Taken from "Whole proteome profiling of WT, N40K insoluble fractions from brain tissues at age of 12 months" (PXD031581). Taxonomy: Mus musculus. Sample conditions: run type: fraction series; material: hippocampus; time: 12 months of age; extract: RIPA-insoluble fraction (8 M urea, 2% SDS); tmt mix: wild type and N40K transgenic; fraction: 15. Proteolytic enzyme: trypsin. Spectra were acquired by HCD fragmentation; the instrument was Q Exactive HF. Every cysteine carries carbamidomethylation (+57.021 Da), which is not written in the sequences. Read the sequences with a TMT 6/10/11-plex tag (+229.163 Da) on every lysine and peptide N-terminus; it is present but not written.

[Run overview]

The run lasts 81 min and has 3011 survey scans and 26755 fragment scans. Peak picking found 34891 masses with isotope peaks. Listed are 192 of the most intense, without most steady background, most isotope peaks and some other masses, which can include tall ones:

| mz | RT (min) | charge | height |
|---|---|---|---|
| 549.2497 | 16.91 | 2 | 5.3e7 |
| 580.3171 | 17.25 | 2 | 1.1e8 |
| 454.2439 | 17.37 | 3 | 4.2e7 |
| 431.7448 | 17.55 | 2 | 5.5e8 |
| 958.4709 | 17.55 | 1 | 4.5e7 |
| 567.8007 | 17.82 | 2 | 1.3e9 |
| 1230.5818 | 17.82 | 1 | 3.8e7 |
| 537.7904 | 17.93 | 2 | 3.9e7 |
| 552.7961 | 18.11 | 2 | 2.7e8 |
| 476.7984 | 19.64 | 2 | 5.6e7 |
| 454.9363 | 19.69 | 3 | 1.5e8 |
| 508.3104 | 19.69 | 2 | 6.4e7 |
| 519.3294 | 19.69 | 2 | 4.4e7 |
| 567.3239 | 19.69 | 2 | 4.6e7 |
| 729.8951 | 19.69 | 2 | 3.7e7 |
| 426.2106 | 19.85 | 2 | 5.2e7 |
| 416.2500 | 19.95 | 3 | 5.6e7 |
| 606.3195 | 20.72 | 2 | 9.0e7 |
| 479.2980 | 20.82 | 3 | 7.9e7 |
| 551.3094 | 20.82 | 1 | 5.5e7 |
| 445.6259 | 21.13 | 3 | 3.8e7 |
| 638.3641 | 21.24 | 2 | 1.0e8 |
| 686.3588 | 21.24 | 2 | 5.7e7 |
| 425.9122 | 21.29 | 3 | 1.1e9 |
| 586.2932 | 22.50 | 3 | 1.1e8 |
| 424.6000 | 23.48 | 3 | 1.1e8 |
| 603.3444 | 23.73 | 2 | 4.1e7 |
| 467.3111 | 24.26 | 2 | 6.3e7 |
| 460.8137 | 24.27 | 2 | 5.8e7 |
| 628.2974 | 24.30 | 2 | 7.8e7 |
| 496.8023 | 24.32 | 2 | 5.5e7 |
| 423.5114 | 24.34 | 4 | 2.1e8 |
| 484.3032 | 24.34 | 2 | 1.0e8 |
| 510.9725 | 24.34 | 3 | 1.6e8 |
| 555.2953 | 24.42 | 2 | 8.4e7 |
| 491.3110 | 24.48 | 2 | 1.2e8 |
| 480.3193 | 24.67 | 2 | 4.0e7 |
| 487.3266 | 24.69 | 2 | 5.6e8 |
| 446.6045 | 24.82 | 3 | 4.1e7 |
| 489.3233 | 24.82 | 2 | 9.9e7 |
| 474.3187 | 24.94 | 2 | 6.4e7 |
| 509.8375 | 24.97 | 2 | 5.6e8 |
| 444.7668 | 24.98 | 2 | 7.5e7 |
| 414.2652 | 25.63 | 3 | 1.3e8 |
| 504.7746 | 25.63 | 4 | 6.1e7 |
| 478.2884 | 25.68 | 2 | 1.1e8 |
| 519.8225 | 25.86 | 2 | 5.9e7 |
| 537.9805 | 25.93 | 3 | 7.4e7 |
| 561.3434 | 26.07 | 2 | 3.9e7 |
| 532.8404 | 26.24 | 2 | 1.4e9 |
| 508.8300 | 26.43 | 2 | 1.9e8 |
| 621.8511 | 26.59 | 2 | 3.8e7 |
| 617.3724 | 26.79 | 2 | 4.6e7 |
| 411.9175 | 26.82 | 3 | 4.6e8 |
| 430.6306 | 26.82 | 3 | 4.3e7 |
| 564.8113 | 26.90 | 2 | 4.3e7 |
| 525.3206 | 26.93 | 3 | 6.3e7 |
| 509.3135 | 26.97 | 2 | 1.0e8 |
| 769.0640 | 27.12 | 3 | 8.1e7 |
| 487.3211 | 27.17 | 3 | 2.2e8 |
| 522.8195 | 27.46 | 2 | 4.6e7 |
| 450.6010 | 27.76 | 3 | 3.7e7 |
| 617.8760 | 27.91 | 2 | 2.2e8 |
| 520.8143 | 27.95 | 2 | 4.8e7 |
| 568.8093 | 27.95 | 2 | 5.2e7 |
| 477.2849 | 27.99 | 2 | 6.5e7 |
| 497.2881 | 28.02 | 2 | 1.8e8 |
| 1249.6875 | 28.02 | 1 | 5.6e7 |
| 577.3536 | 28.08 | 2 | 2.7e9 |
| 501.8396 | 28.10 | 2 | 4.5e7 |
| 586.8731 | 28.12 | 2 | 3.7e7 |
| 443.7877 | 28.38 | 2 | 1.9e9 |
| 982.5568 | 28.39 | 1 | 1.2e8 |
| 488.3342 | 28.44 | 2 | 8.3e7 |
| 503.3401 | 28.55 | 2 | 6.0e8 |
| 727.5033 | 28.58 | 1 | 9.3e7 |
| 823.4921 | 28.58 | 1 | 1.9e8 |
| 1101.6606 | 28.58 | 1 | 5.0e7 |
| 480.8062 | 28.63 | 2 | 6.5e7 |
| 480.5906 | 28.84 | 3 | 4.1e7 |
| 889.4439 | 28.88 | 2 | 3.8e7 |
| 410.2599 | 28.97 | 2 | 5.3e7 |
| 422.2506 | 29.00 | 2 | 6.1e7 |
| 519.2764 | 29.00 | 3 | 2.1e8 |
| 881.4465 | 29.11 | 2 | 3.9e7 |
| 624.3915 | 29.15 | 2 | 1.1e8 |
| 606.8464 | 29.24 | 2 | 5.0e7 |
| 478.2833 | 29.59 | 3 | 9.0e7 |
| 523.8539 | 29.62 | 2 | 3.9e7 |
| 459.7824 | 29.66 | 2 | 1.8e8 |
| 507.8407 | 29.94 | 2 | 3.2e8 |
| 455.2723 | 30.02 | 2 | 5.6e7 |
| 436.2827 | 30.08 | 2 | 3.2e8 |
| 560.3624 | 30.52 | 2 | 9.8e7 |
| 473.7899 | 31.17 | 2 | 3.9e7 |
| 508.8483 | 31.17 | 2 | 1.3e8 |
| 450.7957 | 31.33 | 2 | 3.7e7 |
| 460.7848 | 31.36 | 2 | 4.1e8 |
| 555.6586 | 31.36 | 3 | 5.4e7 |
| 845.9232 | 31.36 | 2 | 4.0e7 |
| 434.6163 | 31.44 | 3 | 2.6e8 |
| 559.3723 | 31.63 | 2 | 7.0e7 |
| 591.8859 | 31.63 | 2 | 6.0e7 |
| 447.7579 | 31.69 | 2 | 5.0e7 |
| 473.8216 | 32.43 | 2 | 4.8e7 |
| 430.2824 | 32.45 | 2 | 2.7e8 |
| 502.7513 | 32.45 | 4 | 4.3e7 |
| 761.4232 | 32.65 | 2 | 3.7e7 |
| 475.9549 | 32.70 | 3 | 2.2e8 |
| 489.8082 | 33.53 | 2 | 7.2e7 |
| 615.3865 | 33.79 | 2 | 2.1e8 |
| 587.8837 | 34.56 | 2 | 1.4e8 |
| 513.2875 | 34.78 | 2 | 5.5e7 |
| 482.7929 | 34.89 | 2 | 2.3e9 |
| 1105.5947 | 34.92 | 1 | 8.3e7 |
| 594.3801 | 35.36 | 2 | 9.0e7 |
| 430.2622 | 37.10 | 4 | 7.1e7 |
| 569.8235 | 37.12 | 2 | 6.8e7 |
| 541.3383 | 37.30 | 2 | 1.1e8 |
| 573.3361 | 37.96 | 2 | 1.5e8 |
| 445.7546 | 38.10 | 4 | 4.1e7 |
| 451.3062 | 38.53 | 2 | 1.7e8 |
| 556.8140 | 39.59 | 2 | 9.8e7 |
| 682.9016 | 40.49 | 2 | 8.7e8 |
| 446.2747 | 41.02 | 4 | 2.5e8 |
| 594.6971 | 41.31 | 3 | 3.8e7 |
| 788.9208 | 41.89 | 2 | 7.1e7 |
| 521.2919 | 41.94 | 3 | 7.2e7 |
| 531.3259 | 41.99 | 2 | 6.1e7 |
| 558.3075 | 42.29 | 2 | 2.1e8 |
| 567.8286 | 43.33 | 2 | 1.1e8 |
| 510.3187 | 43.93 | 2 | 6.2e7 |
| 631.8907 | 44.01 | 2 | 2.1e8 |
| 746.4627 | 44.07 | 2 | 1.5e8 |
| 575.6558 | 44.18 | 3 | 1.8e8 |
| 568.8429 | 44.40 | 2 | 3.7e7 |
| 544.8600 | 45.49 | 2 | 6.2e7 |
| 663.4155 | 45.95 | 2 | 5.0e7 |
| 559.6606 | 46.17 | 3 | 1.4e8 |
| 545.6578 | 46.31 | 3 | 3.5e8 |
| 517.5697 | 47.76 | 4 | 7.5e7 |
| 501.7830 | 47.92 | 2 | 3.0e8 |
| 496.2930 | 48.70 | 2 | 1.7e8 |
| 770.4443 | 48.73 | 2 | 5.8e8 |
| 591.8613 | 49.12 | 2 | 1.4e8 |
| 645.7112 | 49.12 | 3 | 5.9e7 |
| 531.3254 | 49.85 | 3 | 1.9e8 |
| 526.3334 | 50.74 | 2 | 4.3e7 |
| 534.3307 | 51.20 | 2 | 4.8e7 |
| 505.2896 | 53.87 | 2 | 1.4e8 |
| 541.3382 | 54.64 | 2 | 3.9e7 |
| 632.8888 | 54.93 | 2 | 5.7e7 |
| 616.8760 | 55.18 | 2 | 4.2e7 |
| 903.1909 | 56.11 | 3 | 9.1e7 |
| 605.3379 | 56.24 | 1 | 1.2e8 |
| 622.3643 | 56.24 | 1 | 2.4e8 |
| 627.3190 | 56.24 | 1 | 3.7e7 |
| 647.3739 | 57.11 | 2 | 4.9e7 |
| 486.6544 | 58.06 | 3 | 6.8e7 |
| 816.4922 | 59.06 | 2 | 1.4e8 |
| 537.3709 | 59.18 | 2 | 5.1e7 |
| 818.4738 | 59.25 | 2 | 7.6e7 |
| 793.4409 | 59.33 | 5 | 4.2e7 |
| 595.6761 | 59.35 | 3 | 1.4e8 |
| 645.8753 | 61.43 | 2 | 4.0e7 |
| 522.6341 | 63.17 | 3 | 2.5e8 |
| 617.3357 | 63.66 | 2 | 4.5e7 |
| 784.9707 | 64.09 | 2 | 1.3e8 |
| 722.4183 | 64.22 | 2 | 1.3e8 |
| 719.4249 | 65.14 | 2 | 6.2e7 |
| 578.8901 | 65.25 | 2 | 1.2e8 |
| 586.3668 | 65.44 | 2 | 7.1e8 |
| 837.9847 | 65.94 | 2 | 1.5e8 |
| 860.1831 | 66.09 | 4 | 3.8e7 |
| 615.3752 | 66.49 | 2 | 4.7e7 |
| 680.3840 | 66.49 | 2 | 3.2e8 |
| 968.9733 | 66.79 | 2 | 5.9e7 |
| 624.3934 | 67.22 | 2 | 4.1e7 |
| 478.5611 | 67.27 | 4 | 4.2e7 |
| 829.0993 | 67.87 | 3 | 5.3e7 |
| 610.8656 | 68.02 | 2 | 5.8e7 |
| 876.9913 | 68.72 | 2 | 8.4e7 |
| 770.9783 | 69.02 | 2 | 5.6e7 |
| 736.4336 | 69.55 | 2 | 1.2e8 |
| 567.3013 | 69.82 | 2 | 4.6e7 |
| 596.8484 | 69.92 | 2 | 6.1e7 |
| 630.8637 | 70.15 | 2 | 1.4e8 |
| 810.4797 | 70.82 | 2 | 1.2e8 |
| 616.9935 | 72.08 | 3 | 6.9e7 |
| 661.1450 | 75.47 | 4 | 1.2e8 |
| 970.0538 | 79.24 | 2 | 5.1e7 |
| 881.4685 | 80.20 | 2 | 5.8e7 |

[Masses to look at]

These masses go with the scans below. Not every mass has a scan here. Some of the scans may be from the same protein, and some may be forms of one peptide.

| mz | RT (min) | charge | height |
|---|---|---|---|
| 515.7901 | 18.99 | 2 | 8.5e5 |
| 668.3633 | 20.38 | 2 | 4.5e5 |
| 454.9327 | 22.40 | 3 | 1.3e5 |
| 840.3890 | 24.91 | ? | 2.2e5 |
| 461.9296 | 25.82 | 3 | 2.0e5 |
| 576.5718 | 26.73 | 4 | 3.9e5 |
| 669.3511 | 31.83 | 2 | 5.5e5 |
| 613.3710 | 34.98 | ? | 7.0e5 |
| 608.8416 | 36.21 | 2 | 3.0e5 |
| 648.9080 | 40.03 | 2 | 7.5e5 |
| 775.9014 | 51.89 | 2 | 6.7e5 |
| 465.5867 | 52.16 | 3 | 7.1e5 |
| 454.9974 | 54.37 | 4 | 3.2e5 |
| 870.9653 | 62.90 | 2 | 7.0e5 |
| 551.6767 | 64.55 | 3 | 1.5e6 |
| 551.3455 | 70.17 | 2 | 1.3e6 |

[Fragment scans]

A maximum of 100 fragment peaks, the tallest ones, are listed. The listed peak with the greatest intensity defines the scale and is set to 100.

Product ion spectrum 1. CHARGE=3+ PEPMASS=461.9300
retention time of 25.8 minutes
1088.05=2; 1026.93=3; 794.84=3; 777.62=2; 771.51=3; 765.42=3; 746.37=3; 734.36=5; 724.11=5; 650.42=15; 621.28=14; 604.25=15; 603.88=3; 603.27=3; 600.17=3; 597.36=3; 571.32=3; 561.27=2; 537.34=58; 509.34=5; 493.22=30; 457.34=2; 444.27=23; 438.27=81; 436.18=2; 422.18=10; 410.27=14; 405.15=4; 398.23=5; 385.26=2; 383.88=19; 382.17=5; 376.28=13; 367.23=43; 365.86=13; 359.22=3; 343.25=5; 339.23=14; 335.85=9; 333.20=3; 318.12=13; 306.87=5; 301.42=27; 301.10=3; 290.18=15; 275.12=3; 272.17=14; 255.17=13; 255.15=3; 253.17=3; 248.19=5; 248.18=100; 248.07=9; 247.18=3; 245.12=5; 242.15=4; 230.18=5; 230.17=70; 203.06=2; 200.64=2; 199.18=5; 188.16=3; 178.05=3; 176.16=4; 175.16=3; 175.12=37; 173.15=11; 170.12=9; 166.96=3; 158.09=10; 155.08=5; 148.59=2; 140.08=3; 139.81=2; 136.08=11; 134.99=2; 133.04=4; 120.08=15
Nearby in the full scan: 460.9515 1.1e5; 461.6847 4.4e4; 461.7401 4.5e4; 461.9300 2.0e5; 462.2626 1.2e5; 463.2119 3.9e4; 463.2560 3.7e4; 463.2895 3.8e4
Labelled peaks: 175.12 is y1 +R | 422.18 is y3 +SC | 493.22 is y4 +A | 621.28 is y5 +Q | 734.36 is y6 +I | 367.23 is b1 +H | 438.27 is b2 +A | 537.34 is b3 +V | 650.42 is b4 +L | 158.09 is y1-NH3 | 318.12 is y2-NH3 | 405.15 is y3-NH3 | 603.27 is y5-H2O | 604.25 is y5-NH3 | 339.23 is a1 | 410.27 is a2 | 509.34 is a3 | 242.15 is internal IQ | 248.07 is internal SC | 133.04 is C(cam) immonium | 230.17 is tag ion
ID: HAVLIQASCR, secure
Protein: Molybdenum cofactor biosynthesis protein 1 (Mocs1, Q5RKZ7)

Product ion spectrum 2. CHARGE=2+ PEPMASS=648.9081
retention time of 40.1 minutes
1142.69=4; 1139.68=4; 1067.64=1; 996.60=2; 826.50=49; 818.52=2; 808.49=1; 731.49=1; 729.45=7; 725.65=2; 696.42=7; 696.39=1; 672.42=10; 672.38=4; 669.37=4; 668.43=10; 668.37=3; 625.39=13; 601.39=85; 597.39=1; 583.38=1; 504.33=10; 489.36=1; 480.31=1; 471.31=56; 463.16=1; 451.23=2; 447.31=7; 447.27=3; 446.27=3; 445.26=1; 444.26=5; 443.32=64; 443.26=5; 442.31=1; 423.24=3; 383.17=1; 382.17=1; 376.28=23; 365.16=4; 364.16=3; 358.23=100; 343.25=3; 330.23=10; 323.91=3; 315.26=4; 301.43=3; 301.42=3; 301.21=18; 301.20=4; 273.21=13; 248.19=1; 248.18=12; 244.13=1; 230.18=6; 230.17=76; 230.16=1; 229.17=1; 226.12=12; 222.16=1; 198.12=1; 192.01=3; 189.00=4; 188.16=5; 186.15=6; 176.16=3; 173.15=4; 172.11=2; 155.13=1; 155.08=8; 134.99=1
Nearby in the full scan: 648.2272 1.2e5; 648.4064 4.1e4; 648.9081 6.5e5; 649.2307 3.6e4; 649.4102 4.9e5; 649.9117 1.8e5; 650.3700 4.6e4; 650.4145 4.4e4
Labelled peaks: 376.28 is y1 +K | 447.31 is y2 +A | 504.33 is y3 +G | 601.39 is y4 +P | 672.42 is y5 +A | 729.45 is y6 +G | 826.50 is y7 +P | 996.60 is y9 +GI | 301.21 is b1 +A | 358.23 is b2 +G | 471.31 is b3 +I | 625.39 is b5 +PG | 696.42 is b6 +A | 583.38 is y4-H2O | 273.21 is a1 | 330.23 is a2 | 443.32 is a3 | 597.39 is a5 | 668.43 is a6 | 155.08 is internal PG | 226.12 is internal PGA | 451.23 is internal PGAPGA | 230.17 is tag ion
ID: AGIPGAPGAK, probable; AGLPGAPGAK, outside chance
Mass alone cannot separate the I and L versions.
Protein: Adenomatous polyposis coli protein 2 (Apc2, Q9Z1K7) (or a close relative)

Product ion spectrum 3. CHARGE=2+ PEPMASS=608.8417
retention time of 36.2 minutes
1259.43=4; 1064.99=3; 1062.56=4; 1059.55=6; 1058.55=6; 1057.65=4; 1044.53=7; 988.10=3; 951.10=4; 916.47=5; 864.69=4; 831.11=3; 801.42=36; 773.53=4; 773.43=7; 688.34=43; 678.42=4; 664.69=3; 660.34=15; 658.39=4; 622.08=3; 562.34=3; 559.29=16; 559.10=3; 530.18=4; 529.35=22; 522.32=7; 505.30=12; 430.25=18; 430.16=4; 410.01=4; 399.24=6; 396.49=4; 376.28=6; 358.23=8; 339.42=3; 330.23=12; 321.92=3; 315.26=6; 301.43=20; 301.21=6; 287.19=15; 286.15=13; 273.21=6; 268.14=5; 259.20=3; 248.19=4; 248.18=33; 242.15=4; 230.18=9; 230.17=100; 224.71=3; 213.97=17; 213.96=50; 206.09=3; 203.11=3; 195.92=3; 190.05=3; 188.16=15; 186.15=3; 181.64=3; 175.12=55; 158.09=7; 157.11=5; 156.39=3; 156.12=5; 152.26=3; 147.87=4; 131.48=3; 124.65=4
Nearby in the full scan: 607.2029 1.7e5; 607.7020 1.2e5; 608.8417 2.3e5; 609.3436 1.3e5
Labelled peaks: 175.12 is y1 +R | 529.35 is y4 +LLQ | 658.39 is y5 +E | 916.47 is y7 +EE | 301.21 is b1 +A | 430.25 is b2 +E | 559.29 is b3 +E | 688.34 is b4 +E | 801.42 is b5 +L | 157.11 is y1-H2O | 158.09 is y1-NH3 | 286.15 is y2-NH3 | 399.24 is y3-NH3 | 273.21 is a1 | 660.34 is a4 | 773.43 is a5 | 230.17 is tag ion
ID: AEEELLQR, secure
Protein: Adenomatous polyposis coli protein 2 (Apc2, Q9Z1K7)

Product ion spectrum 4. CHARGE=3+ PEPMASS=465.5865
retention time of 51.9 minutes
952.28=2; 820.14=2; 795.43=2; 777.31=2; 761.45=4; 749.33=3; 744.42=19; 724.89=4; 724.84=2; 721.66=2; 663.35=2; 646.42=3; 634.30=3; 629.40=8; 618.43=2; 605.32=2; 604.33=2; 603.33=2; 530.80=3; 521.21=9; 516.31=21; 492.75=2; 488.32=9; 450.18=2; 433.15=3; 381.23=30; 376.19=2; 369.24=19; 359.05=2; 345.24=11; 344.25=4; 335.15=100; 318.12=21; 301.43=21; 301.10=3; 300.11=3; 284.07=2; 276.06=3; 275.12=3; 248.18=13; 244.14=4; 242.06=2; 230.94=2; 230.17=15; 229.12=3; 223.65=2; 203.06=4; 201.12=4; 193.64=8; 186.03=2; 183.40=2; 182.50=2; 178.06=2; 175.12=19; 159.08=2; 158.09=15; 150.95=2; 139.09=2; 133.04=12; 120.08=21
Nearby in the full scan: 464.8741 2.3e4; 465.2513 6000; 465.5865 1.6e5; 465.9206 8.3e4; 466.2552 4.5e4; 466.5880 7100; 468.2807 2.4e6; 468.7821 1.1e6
Labelled peaks: 175.12 is y1 +R | 335.15 is y2 +C | 450.18 is y3 +D | 521.21 is y4 +A | 634.30 is y5 +I | 749.33 is y6 +D | 193.64 is b1++ +R | 646.42 is b3 +FL | 761.45 is b4 +D | 381.23 is b4++ | 530.80 is b7++ +IAD | 158.09 is y1-NH3 | 318.12 is y2-NH3 | 433.15 is y3-NH3 | 516.31 is b2-NH3 | 629.40 is b3-NH3 | 744.42 is b4-NH3 | 618.43 is a3 | 201.12 is internal LD-CO | 229.12 is internal LD | 276.06 is internal DC | 376.19 is internal FLD | 120.08 is F immonium | 133.04 is C(cam) immonium | 230.17 is tag ion
ID: RFLDIADCR, secure
Protein: Adenomatous polyposis coli protein 2 (Apc2, Q9Z1K7)

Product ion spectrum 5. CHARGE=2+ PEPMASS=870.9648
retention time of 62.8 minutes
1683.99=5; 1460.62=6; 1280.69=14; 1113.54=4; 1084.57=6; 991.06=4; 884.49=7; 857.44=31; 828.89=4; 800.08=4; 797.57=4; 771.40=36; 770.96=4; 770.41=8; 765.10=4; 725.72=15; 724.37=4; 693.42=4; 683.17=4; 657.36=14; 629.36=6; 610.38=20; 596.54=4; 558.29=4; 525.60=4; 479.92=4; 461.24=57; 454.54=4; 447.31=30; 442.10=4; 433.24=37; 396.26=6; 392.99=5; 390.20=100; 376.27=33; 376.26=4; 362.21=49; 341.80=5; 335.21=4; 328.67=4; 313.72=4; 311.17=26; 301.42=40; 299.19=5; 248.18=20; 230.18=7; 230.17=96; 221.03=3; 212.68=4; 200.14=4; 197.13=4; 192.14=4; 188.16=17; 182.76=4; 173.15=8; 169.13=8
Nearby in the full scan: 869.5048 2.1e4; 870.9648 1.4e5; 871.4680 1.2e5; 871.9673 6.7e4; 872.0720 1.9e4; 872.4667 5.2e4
Labelled peaks: 376.27 is y1 +K | 447.31 is y2 +A | 610.38 is y3 +Y | 770.41 is y4 +C | 857.44 is y5 +S | 1084.57 is y7 +NI | 1280.69 is y9 +PV | 390.20 is b1 +C | 461.24 is b2 +A | 558.29 is b3 +P | 657.36 is b4 +V | 771.40 is b5 +N | 884.49 is b6 +I | 1113.54 is b8-H2O | 362.21 is a1 | 433.24 is a2 | 629.36 is a4 | 169.13 is internal PV-CO | 197.13 is internal PV | 311.17 is internal PVN | 230.17 is tag ion
ID: CAPVNISCYAK, secure
Protein: Choline transporter-like protein 1 (Slc44a1, Q6X893)

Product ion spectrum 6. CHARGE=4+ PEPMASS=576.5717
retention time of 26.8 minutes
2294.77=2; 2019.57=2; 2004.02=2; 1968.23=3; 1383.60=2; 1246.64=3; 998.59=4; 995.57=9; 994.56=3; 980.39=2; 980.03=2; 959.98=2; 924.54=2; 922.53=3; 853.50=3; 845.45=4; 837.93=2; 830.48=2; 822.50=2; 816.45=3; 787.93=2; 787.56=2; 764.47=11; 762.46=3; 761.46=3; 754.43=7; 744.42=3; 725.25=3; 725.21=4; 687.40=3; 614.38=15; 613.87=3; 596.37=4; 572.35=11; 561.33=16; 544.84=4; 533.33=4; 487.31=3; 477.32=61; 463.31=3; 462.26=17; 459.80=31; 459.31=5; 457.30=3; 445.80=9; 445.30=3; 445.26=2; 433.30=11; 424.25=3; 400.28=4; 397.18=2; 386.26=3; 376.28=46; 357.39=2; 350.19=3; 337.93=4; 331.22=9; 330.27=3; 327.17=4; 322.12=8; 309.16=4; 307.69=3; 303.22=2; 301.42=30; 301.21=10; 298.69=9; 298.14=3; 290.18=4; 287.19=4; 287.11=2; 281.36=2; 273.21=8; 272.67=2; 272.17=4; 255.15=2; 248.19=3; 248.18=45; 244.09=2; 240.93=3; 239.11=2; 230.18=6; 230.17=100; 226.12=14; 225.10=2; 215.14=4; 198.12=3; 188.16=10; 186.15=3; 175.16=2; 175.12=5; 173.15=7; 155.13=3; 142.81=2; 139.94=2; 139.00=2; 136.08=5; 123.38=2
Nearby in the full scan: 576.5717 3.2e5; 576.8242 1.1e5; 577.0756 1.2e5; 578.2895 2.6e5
Labelled peaks: 376.28 is y1 +K | 477.32 is y2 +T | 614.38 is y3 +H | 307.69 is y3++ | 816.45 is y5 +SD | 331.22 is b1 +T | 462.26 is b2 +M | 561.33 is b3 +V | 459.80 is b4++ +K | 572.35 is b6++ +PQ | 687.40 is b8++ +TE | 744.42 is b9++ +N | 787.93 is b10++ +S | 845.45 is b11++ +D | 459.31 is y2-H2O | 596.37 is y3-H2O | 298.69 is y3-H2O++ | 613.87 is b7-H2O++ | 303.22 is a1 | 533.33 is a3 | 309.16 is internal PQT-H2O | 327.17 is internal PQT | 230.17 is tag ion
ID: TMVKPQTENSDHTK, secure
Protein: BTB/POZ domain-containing protein 8 (Btbd8, D3YUB6)

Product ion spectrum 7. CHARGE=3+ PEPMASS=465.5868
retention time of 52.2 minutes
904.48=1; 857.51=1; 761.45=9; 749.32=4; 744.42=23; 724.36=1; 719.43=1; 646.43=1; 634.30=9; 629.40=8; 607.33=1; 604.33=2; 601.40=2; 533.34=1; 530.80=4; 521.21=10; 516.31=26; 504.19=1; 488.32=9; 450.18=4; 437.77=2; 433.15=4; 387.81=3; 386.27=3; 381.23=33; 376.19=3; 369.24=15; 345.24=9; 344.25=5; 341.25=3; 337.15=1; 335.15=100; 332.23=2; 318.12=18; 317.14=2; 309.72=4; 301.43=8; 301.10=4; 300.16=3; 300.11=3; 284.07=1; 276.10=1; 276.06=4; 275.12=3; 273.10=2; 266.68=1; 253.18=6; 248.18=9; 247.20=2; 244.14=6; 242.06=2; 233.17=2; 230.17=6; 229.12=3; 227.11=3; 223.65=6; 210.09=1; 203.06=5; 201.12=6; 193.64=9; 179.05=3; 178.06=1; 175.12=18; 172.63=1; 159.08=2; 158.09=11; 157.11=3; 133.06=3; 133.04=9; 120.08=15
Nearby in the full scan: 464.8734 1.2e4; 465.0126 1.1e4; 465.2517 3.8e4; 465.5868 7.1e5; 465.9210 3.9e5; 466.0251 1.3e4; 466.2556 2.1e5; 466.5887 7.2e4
The same precursor as scan 4 and at about the same time. Shared peaks include that scan's b4++, b7++, y1, y2, y3, y4, y5 and y6.
Labelled peaks: 175.12 is y1 +R | 335.15 is y2 +C | 450.18 is y3 +D | 521.21 is y4 +A | 634.30 is y5 +I | 749.32 is y6 +D | 386.27 is b1 +R | 193.64 is b1++ | 533.34 is b2 +F | 646.43 is b3 +L | 761.45 is b4 +D | 381.23 is b4++ | 437.77 is b5++ +I | 530.80 is b7++ +AD | 157.11 is y1-H2O | 158.09 is y1-NH3 | 317.14 is y2-H2O | 318.12 is y2-NH3 | 433.15 is y3-NH3 | 504.19 is y4-NH3 | 516.31 is b2-NH3 | 629.40 is b3-NH3 | 744.42 is b4-NH3 | 857.51 is b5-NH3 | 201.12 is internal LD-CO | 229.12 is internal LD | 276.06 is internal DC | 300.16 is internal DIA | 376.19 is internal FLD | 120.08 is F immonium | 133.04 is C(cam) immonium | 230.17 is tag ion
ID: RFLDIADCR, secure
Protein: Adenomatous polyposis coli protein 2 (Apc2, Q9Z1K7)

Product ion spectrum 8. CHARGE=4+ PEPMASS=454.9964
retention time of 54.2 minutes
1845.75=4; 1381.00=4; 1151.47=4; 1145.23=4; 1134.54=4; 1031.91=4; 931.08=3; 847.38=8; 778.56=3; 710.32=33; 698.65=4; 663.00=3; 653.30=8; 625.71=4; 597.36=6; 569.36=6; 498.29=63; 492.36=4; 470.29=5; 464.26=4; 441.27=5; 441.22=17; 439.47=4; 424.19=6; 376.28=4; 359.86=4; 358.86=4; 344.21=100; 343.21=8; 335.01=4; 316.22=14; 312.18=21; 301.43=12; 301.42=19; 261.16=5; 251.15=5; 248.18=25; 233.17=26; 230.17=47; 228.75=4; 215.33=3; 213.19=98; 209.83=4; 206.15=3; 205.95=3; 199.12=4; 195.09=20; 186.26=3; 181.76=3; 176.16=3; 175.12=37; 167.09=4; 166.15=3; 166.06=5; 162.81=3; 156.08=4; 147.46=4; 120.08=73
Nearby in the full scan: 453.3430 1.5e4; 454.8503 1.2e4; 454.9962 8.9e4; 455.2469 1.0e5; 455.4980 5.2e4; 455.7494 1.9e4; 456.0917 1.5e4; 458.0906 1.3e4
Labelled peaks: 175.12 is y1 +R | 312.18 is y2 +H | 441.22 is y3 +E | 653.30 is y5 +PD | 710.32 is y6 +G | 847.38 is y7 +H | 424.19 is y7++ | 344.21 is b1 +N | 441.27 is b2 +P | 498.29 is b3 +G | 597.36 is b4 +V | 316.22 is a1 | 470.29 is a3 | 569.36 is a4 | 167.09 is internal HG-CO | 195.09 is internal HG | 233.17 is internal FL-CO | 251.15 is internal IH | 261.16 is internal FL | 120.08 is F immonium | 230.17 is tag ion
ID: NPGVFLIHGPDEHR, secure
Protein: Mannosyl-oligosaccharide 1,2-alpha-mannosidase IB (Man1a2, P39098)

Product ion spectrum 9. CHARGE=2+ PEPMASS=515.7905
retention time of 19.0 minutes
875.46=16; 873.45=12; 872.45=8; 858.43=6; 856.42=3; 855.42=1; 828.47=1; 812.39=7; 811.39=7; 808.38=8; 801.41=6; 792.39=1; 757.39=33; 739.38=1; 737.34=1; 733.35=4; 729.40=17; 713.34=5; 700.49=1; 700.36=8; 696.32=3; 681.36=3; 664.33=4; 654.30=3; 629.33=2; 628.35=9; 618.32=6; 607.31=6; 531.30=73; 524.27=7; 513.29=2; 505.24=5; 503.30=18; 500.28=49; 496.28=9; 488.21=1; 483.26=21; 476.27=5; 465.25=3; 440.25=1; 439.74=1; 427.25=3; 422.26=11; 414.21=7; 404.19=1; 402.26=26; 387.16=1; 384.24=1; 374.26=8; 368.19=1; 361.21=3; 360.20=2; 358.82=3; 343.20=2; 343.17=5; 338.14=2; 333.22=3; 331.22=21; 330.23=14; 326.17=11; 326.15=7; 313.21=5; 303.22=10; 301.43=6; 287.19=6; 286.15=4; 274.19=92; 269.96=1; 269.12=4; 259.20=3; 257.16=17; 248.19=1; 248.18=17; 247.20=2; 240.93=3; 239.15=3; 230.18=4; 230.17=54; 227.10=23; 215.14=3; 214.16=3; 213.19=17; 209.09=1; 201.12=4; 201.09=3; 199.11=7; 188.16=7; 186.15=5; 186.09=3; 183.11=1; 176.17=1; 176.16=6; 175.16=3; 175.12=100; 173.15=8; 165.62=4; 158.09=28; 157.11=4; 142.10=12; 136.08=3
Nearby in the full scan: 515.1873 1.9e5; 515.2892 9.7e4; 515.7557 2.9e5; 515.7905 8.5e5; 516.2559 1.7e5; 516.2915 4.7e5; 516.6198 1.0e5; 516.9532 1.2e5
Labelled peaks: 175.12 is y1 +R | 274.19 is y2 +V | 500.28 is y4 +PE | 629.33 is y5 +E | 700.36 is y6 +A | 331.22 is b1 +T | 402.26 is b2 +A | 531.30 is b3 +E | 628.35 is b4 +P | 757.39 is b5 +E | 157.11 is y1-H2O | 158.09 is y1-NH3 | 257.16 is y2-NH3 | 483.26 is y4-NH3 | 384.24 is b2-H2O | 513.29 is b3-H2O | 739.38 is b5-H2O | 303.22 is a1 | 374.26 is a2 | 503.30 is a3 | 729.40 is a5 | 199.11 is internal EP-CO | 201.09 is internal AE | 209.09 is internal EP-H2O | 227.10 is internal EP | 326.17 is internal PEV | 230.17 is tag ion
ID: TAEPEVR, secure
Protein: Unconventional myosin-VIIa (Myo7a, P97479)

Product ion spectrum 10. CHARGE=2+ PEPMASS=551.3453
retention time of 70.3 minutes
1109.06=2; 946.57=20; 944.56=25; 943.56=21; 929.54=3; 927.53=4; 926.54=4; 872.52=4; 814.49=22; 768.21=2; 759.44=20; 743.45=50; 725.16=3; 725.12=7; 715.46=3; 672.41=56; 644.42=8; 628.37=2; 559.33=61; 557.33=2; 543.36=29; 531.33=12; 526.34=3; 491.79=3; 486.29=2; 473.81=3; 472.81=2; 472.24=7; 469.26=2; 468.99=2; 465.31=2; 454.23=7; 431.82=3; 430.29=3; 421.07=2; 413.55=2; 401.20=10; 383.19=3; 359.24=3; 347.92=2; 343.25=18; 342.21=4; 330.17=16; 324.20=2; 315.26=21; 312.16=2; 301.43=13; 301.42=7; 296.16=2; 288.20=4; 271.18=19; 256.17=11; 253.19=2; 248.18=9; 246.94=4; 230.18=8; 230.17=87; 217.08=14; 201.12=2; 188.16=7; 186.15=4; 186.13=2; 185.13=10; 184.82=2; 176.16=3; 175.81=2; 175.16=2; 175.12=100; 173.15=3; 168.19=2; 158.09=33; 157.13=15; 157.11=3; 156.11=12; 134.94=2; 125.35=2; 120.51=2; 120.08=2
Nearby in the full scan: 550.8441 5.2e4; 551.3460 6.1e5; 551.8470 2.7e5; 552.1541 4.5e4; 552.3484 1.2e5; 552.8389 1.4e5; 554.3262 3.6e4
Labelled peaks: 175.12 is y1 +R | 288.20 is y2 +L | 359.24 is y3 +A | 543.36 is y5 +LA | 759.44 is y7 +SE | 343.25 is b1 +I | 430.29 is b2 +S | 559.33 is b3 +E | 672.41 is b4 +L | 743.45 is b5 +A | 814.49 is b6 +A | 157.11 is y1-H2O | 158.09 is y1-NH3 | 271.18 is y2-NH3 | 342.21 is y3-NH3 | 526.34 is y5-NH3 | 315.26 is a1 | 531.33 is a3 | 644.42 is a4 | 715.46 is a5 | 157.13 is internal LA-CO | 185.13 is internal LA | 217.08 is internal SE | 256.17 is internal LAA | 312.16 is internal SEL-H2O | 330.17 is internal SEL | 401.20 is internal SELA | 230.17 is tag ion
ID: ISELAALR, secure
Protein: Adenomatous polyposis coli protein 2 (Apc2, Q9Z1K7)

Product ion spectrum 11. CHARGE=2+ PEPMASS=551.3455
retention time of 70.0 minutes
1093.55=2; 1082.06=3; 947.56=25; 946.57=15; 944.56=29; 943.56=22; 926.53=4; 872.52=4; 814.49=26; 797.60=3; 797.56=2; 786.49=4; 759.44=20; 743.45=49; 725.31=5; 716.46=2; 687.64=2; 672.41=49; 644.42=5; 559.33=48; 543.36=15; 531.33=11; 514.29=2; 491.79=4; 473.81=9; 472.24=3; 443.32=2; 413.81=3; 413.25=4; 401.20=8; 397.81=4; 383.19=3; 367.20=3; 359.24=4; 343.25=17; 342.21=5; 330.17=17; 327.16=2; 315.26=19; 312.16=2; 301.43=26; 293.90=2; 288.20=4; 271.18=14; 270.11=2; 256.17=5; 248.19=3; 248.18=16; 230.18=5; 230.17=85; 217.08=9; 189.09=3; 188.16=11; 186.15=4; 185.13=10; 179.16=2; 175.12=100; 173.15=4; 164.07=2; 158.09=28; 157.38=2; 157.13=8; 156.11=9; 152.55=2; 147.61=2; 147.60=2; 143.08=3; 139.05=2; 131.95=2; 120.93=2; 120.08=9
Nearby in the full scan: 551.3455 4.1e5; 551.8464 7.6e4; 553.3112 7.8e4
Same precursor as scan 10 and at about the same time. The peaks in common include scan 10's b4, b5, b6, y1, y2, y3, y5 and y7.
Labelled peaks: 175.12 is y1 +R | 288.20 is y2 +L | 359.24 is y3 +A | 543.36 is y5 +LA | 759.44 is y7 +SE | 343.25 is b1 +I | 559.33 is b3 +SE | 672.41 is b4 +L | 743.45 is b5 +A | 814.49 is b6 +A | 158.09 is y1-NH3 | 271.18 is y2-NH3 | 342.21 is y3-NH3 | 413.25 is y4-NH3 | 315.26 is a1 | 531.33 is a3 | 644.42 is a4 | 786.49 is a6 | 143.08 is internal AA | 157.13 is internal LA-CO | 185.13 is internal LA | 189.09 is internal SE-CO | 217.08 is internal SE | 256.17 is internal LAA | 312.16 is internal SEL-H2O | 330.17 is internal SEL | 401.20 is internal SELA | 230.17 is tag ion
ID: ISELAALR, secure
Protein: Adenomatous polyposis coli protein 2 (Apc2, Q9Z1K7)

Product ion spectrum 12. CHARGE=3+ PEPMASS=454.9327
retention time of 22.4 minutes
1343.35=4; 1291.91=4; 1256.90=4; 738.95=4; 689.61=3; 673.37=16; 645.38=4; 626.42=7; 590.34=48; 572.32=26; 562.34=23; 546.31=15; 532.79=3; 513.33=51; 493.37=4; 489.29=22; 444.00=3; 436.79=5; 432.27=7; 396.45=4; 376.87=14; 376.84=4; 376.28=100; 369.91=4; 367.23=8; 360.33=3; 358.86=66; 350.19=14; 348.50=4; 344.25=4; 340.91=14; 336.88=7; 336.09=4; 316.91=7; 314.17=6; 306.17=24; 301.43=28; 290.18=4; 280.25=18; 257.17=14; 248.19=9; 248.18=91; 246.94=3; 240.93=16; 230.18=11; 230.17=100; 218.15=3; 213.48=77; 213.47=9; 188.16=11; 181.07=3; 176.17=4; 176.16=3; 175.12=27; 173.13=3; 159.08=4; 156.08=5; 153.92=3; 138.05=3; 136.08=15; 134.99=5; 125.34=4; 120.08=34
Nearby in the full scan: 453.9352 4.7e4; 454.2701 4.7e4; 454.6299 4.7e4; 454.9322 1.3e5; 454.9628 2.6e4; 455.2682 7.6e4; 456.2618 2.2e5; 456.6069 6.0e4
Labelled peaks: 376.28 is y1 +K | 513.33 is y2 +H | 257.17 is y2++ | 626.42 is y3 +I | 432.27 is b2 +TT | 489.29 is b3 +G | 590.34 is b4 +T | 572.32 is b4-H2O | 673.37 is b5-CH4SO | 562.34 is a4 | 230.17 is tag ion
ID: TTGTM[+15.9949]IHK, secure
Protein: Protein mono-ADP-ribosyltransferase PARP4 (Parp4, E9PYK3)

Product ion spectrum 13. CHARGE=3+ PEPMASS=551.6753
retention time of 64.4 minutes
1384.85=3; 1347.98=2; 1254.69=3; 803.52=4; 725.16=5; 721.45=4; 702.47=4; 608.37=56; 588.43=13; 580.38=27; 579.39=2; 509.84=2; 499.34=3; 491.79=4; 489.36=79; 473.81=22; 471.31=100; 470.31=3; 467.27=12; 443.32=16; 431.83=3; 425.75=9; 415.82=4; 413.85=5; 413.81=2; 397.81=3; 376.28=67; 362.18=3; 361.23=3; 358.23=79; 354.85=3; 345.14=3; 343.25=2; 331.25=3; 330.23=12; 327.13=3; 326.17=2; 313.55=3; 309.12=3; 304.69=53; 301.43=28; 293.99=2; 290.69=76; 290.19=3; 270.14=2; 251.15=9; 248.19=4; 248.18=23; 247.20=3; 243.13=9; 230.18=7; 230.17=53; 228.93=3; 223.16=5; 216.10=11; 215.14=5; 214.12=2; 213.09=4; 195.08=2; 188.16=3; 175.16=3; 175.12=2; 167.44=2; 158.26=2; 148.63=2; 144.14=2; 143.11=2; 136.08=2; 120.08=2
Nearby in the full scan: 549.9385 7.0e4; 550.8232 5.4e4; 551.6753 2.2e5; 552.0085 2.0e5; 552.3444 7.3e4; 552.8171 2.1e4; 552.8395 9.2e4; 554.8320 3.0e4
Labelled peaks: 376.28 is y1 +K | 489.36 is y2 +L | 588.43 is y3 +V | 702.47 is y4 +N | 803.52 is y5 +T | 358.23 is b1 +Q | 471.31 is b2 +L | 608.37 is b3 +H | 304.69 is b3++ | 721.45 is b4 +L | 361.23 is b4++ | 425.75 is b5++ +E | 467.27 is b6-H2O++ | 330.23 is a1 | 443.32 is a2 | 580.38 is a3 | 214.12 is internal NV | 215.14 is internal LE-CO | 216.10 is internal TN | 223.16 is internal LH-CO | 243.13 is internal LE | 251.15 is internal LH | 327.13 is internal ETN-H2O | 345.14 is internal ETN | 230.17 is tag ion
ID: QLHLETNVLK, secure
Protein: A-kinase anchor protein SPHKAP (Sphkap, Q6NSW3)

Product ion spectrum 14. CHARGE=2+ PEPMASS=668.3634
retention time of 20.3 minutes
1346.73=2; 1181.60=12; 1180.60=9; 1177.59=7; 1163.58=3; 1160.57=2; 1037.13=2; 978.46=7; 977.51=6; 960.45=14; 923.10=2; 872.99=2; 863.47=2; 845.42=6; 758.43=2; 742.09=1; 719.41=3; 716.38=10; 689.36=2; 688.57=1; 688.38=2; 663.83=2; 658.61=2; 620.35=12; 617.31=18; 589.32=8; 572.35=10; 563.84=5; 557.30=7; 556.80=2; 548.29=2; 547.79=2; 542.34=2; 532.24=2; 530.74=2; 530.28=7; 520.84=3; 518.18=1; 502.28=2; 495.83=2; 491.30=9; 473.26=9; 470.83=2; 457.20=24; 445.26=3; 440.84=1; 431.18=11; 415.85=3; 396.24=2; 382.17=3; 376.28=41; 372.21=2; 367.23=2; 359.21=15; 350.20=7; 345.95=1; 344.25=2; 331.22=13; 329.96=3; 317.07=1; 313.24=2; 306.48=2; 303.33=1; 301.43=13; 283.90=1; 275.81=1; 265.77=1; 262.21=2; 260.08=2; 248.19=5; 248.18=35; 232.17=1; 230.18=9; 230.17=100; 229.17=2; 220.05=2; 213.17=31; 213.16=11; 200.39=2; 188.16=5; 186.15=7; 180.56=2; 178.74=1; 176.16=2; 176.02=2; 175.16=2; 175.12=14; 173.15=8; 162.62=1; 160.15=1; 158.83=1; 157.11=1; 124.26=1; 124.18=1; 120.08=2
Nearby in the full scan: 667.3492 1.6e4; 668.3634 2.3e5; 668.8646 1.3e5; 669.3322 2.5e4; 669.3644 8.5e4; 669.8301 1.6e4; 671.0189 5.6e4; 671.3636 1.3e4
Labelled peaks: 376.28 is y1 +K | 491.30 is y2 +D | 620.35 is y3 +E | 719.41 is y4 +V | 863.47 is y6 +GS | 977.51 is y7 +N | 359.21 is b1 +E | 473.26 is b2 +N | 530.28 is b3 +G | 617.31 is b4 +S | 716.38 is b5 +V | 845.42 is b6 +E | 960.45 is b7 +D | 331.22 is a1 | 445.26 is a2 | 502.28 is a3 | 589.32 is a4 | 688.38 is a5 | 230.17 is tag ion
ID: ENGSVEDK, secure
Protein: BTB/POZ domain-containing protein 8 (Btbd8, D3YUB6)

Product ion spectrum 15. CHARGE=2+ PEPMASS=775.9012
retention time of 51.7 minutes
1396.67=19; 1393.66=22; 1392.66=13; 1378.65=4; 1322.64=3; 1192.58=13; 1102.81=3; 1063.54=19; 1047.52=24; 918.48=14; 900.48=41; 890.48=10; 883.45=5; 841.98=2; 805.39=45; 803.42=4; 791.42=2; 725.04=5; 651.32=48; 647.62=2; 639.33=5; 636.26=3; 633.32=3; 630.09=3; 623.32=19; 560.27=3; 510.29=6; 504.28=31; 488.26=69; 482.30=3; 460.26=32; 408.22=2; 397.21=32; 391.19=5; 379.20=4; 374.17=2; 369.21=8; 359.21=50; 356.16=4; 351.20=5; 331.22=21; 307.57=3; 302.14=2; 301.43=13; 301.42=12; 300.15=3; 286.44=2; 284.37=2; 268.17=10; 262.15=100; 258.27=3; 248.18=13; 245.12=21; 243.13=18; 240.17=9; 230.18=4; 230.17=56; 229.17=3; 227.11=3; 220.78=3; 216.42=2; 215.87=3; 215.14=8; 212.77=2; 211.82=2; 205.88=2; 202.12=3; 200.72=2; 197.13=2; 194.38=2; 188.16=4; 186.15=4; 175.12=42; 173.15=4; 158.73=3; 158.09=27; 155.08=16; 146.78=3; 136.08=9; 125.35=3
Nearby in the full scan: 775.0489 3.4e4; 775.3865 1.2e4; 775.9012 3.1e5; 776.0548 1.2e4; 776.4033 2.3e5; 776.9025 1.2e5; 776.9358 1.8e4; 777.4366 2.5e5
Labelled peaks: 175.12 is y1 +R | 262.15 is y2 +S | 391.19 is y3 +E | 504.28 is y4 +I | 633.32 is y5 +E | 803.42 is y7 +GI | 900.48 is y8 +P | 1063.54 is y9 +Y | 1192.58 is y10 +E | 359.21 is b1 +E | 488.26 is b2 +E | 651.32 is b3 +Y | 805.39 is b5 +PG | 918.48 is b6 +I | 1047.52 is b7 +E | 158.09 is y1-NH3 | 245.12 is y2-NH3 | 374.17 is y3-NH3 | 883.45 is y8-NH3 | 331.22 is a1 | 460.26 is a2 | 623.32 is a3 | 890.48 is a6 | 155.08 is internal PG | 215.14 is internal IE-CO | 243.13 is internal IE | 268.17 is internal PGI | 300.15 is internal GIE | 397.21 is internal PGIE | 510.29 is internal PGIEI | 639.33 is internal PGIEIE | 136.08 is Y immonium | 230.17 is tag ion
ID: EEYPGIEIESR, secure
Protein: Migration and invasion enhancer 1 (Mien1, Q9CQ86)

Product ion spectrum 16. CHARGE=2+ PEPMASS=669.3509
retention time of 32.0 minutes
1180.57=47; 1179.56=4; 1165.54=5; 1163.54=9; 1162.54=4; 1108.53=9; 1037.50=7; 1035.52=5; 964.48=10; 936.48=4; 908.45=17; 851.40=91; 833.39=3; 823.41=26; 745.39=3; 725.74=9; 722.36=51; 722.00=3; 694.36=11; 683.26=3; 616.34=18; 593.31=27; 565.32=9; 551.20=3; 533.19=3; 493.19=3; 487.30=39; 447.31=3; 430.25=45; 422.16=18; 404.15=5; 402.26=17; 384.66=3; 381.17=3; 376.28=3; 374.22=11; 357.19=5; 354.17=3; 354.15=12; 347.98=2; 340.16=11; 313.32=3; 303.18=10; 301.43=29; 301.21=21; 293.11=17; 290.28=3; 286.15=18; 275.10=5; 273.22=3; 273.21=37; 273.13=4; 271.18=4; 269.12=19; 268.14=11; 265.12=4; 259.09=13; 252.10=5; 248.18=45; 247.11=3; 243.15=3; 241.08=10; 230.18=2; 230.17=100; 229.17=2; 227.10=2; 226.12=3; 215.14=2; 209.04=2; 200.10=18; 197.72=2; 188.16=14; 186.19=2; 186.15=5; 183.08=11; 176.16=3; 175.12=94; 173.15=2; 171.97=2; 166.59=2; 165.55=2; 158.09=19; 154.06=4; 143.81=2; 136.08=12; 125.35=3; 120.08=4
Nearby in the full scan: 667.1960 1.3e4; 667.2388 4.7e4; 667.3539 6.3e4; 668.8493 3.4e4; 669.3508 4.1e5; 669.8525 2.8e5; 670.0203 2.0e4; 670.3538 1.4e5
Labelled peaks: 175.12 is y1 +R | 303.18 is y2 +Q | 374.22 is y3 +A | 487.30 is y4 +I | 616.34 is y5 +E | 745.39 is y6 +E | 908.45 is y7 +Y | 1037.50 is y8 +Q[+0.9840] | 301.21 is b1 +A | 430.25 is b2 +Q[+0.9840] | 593.31 is b3 +Y | 722.36 is b4 +E | 851.40 is b5 +E | 964.48 is b6 +I | 1035.52 is b7 +A | 158.09 is y1-NH3 | 286.15 is y2-NH3 | 357.19 is y3-NH3 | 833.39 is b5-H2O | 273.21 is a1 | 402.26 is a2 | 565.32 is a3 | 694.36 is a4 | 823.41 is a5 | 936.48 is a6 | 200.10 is internal AQ | 241.08 is internal EE-H2O | 259.09 is internal EE | 265.12 is internal Q[+0.9840]Y-CO | 293.11 is internal Q[+0.9840]Y | 404.15 is internal Q[+0.9840]YE-H2O | 422.16 is internal Q[+0.9840]YE | 551.20 is internal Q[+0.9840]YEE | 136.08 is Y immonium | 230.17 is tag ion
ID: AQ[+0.9840]YEEIAQR, secure
Protein: Keratin, type II cytoskeletal 6B (KRT6B, P04259, Homo sapiens) (or a close relative), a common contaminant

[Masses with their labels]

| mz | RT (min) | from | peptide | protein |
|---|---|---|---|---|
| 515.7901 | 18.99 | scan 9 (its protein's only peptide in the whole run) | TAEPEVR | Myo7a (rests on one peptide) |
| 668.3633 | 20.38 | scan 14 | ENGSVEDK | Btbd8 |
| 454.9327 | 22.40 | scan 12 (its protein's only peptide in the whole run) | TTGTM[+15.9949]IHK | Parp4 (rests on one peptide) |
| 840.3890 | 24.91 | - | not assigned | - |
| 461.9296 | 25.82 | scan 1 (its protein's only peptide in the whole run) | HAVLIQASCR | Mocs1 (rests on one peptide) |
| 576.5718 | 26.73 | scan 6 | TMVKPQTENSDHTK | Btbd8 |
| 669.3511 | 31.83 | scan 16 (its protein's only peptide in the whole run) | AQ[+0.9840]YEEIAQR | KRT6B of Homo sapiens (or a close relative), a contaminant (rests on one peptide) |
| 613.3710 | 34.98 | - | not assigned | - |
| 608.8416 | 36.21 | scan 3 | AEEELLQR | Apc2 |
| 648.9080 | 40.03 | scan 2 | AGIPGAPGAK | Apc2 (or a close relative) |
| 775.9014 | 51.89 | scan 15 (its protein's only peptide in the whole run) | EEYPGIEIESR | Mien1 (rests on one peptide) |
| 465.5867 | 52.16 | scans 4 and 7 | RFLDIADCR | Apc2 |
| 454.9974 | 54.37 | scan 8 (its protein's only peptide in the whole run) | NPGVFLIHGPDEHR | Man1a2 (rests on one peptide) |
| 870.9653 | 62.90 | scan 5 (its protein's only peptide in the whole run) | CAPVNISCYAK | Slc44a1 (rests on one peptide) |
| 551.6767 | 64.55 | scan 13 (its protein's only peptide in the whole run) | QLHLETNVLK | Sphkap (rests on one peptide) |
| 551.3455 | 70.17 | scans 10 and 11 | ISELAALR | Apc2 |

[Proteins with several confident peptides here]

- Scans 2, 3, 4, 7, 10 and 11: 4 peptides of Adenomatous polyposis coli protein 2 (Apc2, Q9Z1K7). These scans cover residues 331-340, 1226-1234, 1594-1601 and 1820-1827 of its 2274 residues. 1 of the peptides could also come from a close relative.
- Scans 6 and 14: 2 peptides of BTB/POZ domain-containing protein 8 (Btbd8, D3YUB6). These scans cover residues 629-642 and 738-745 of its 1751 residues.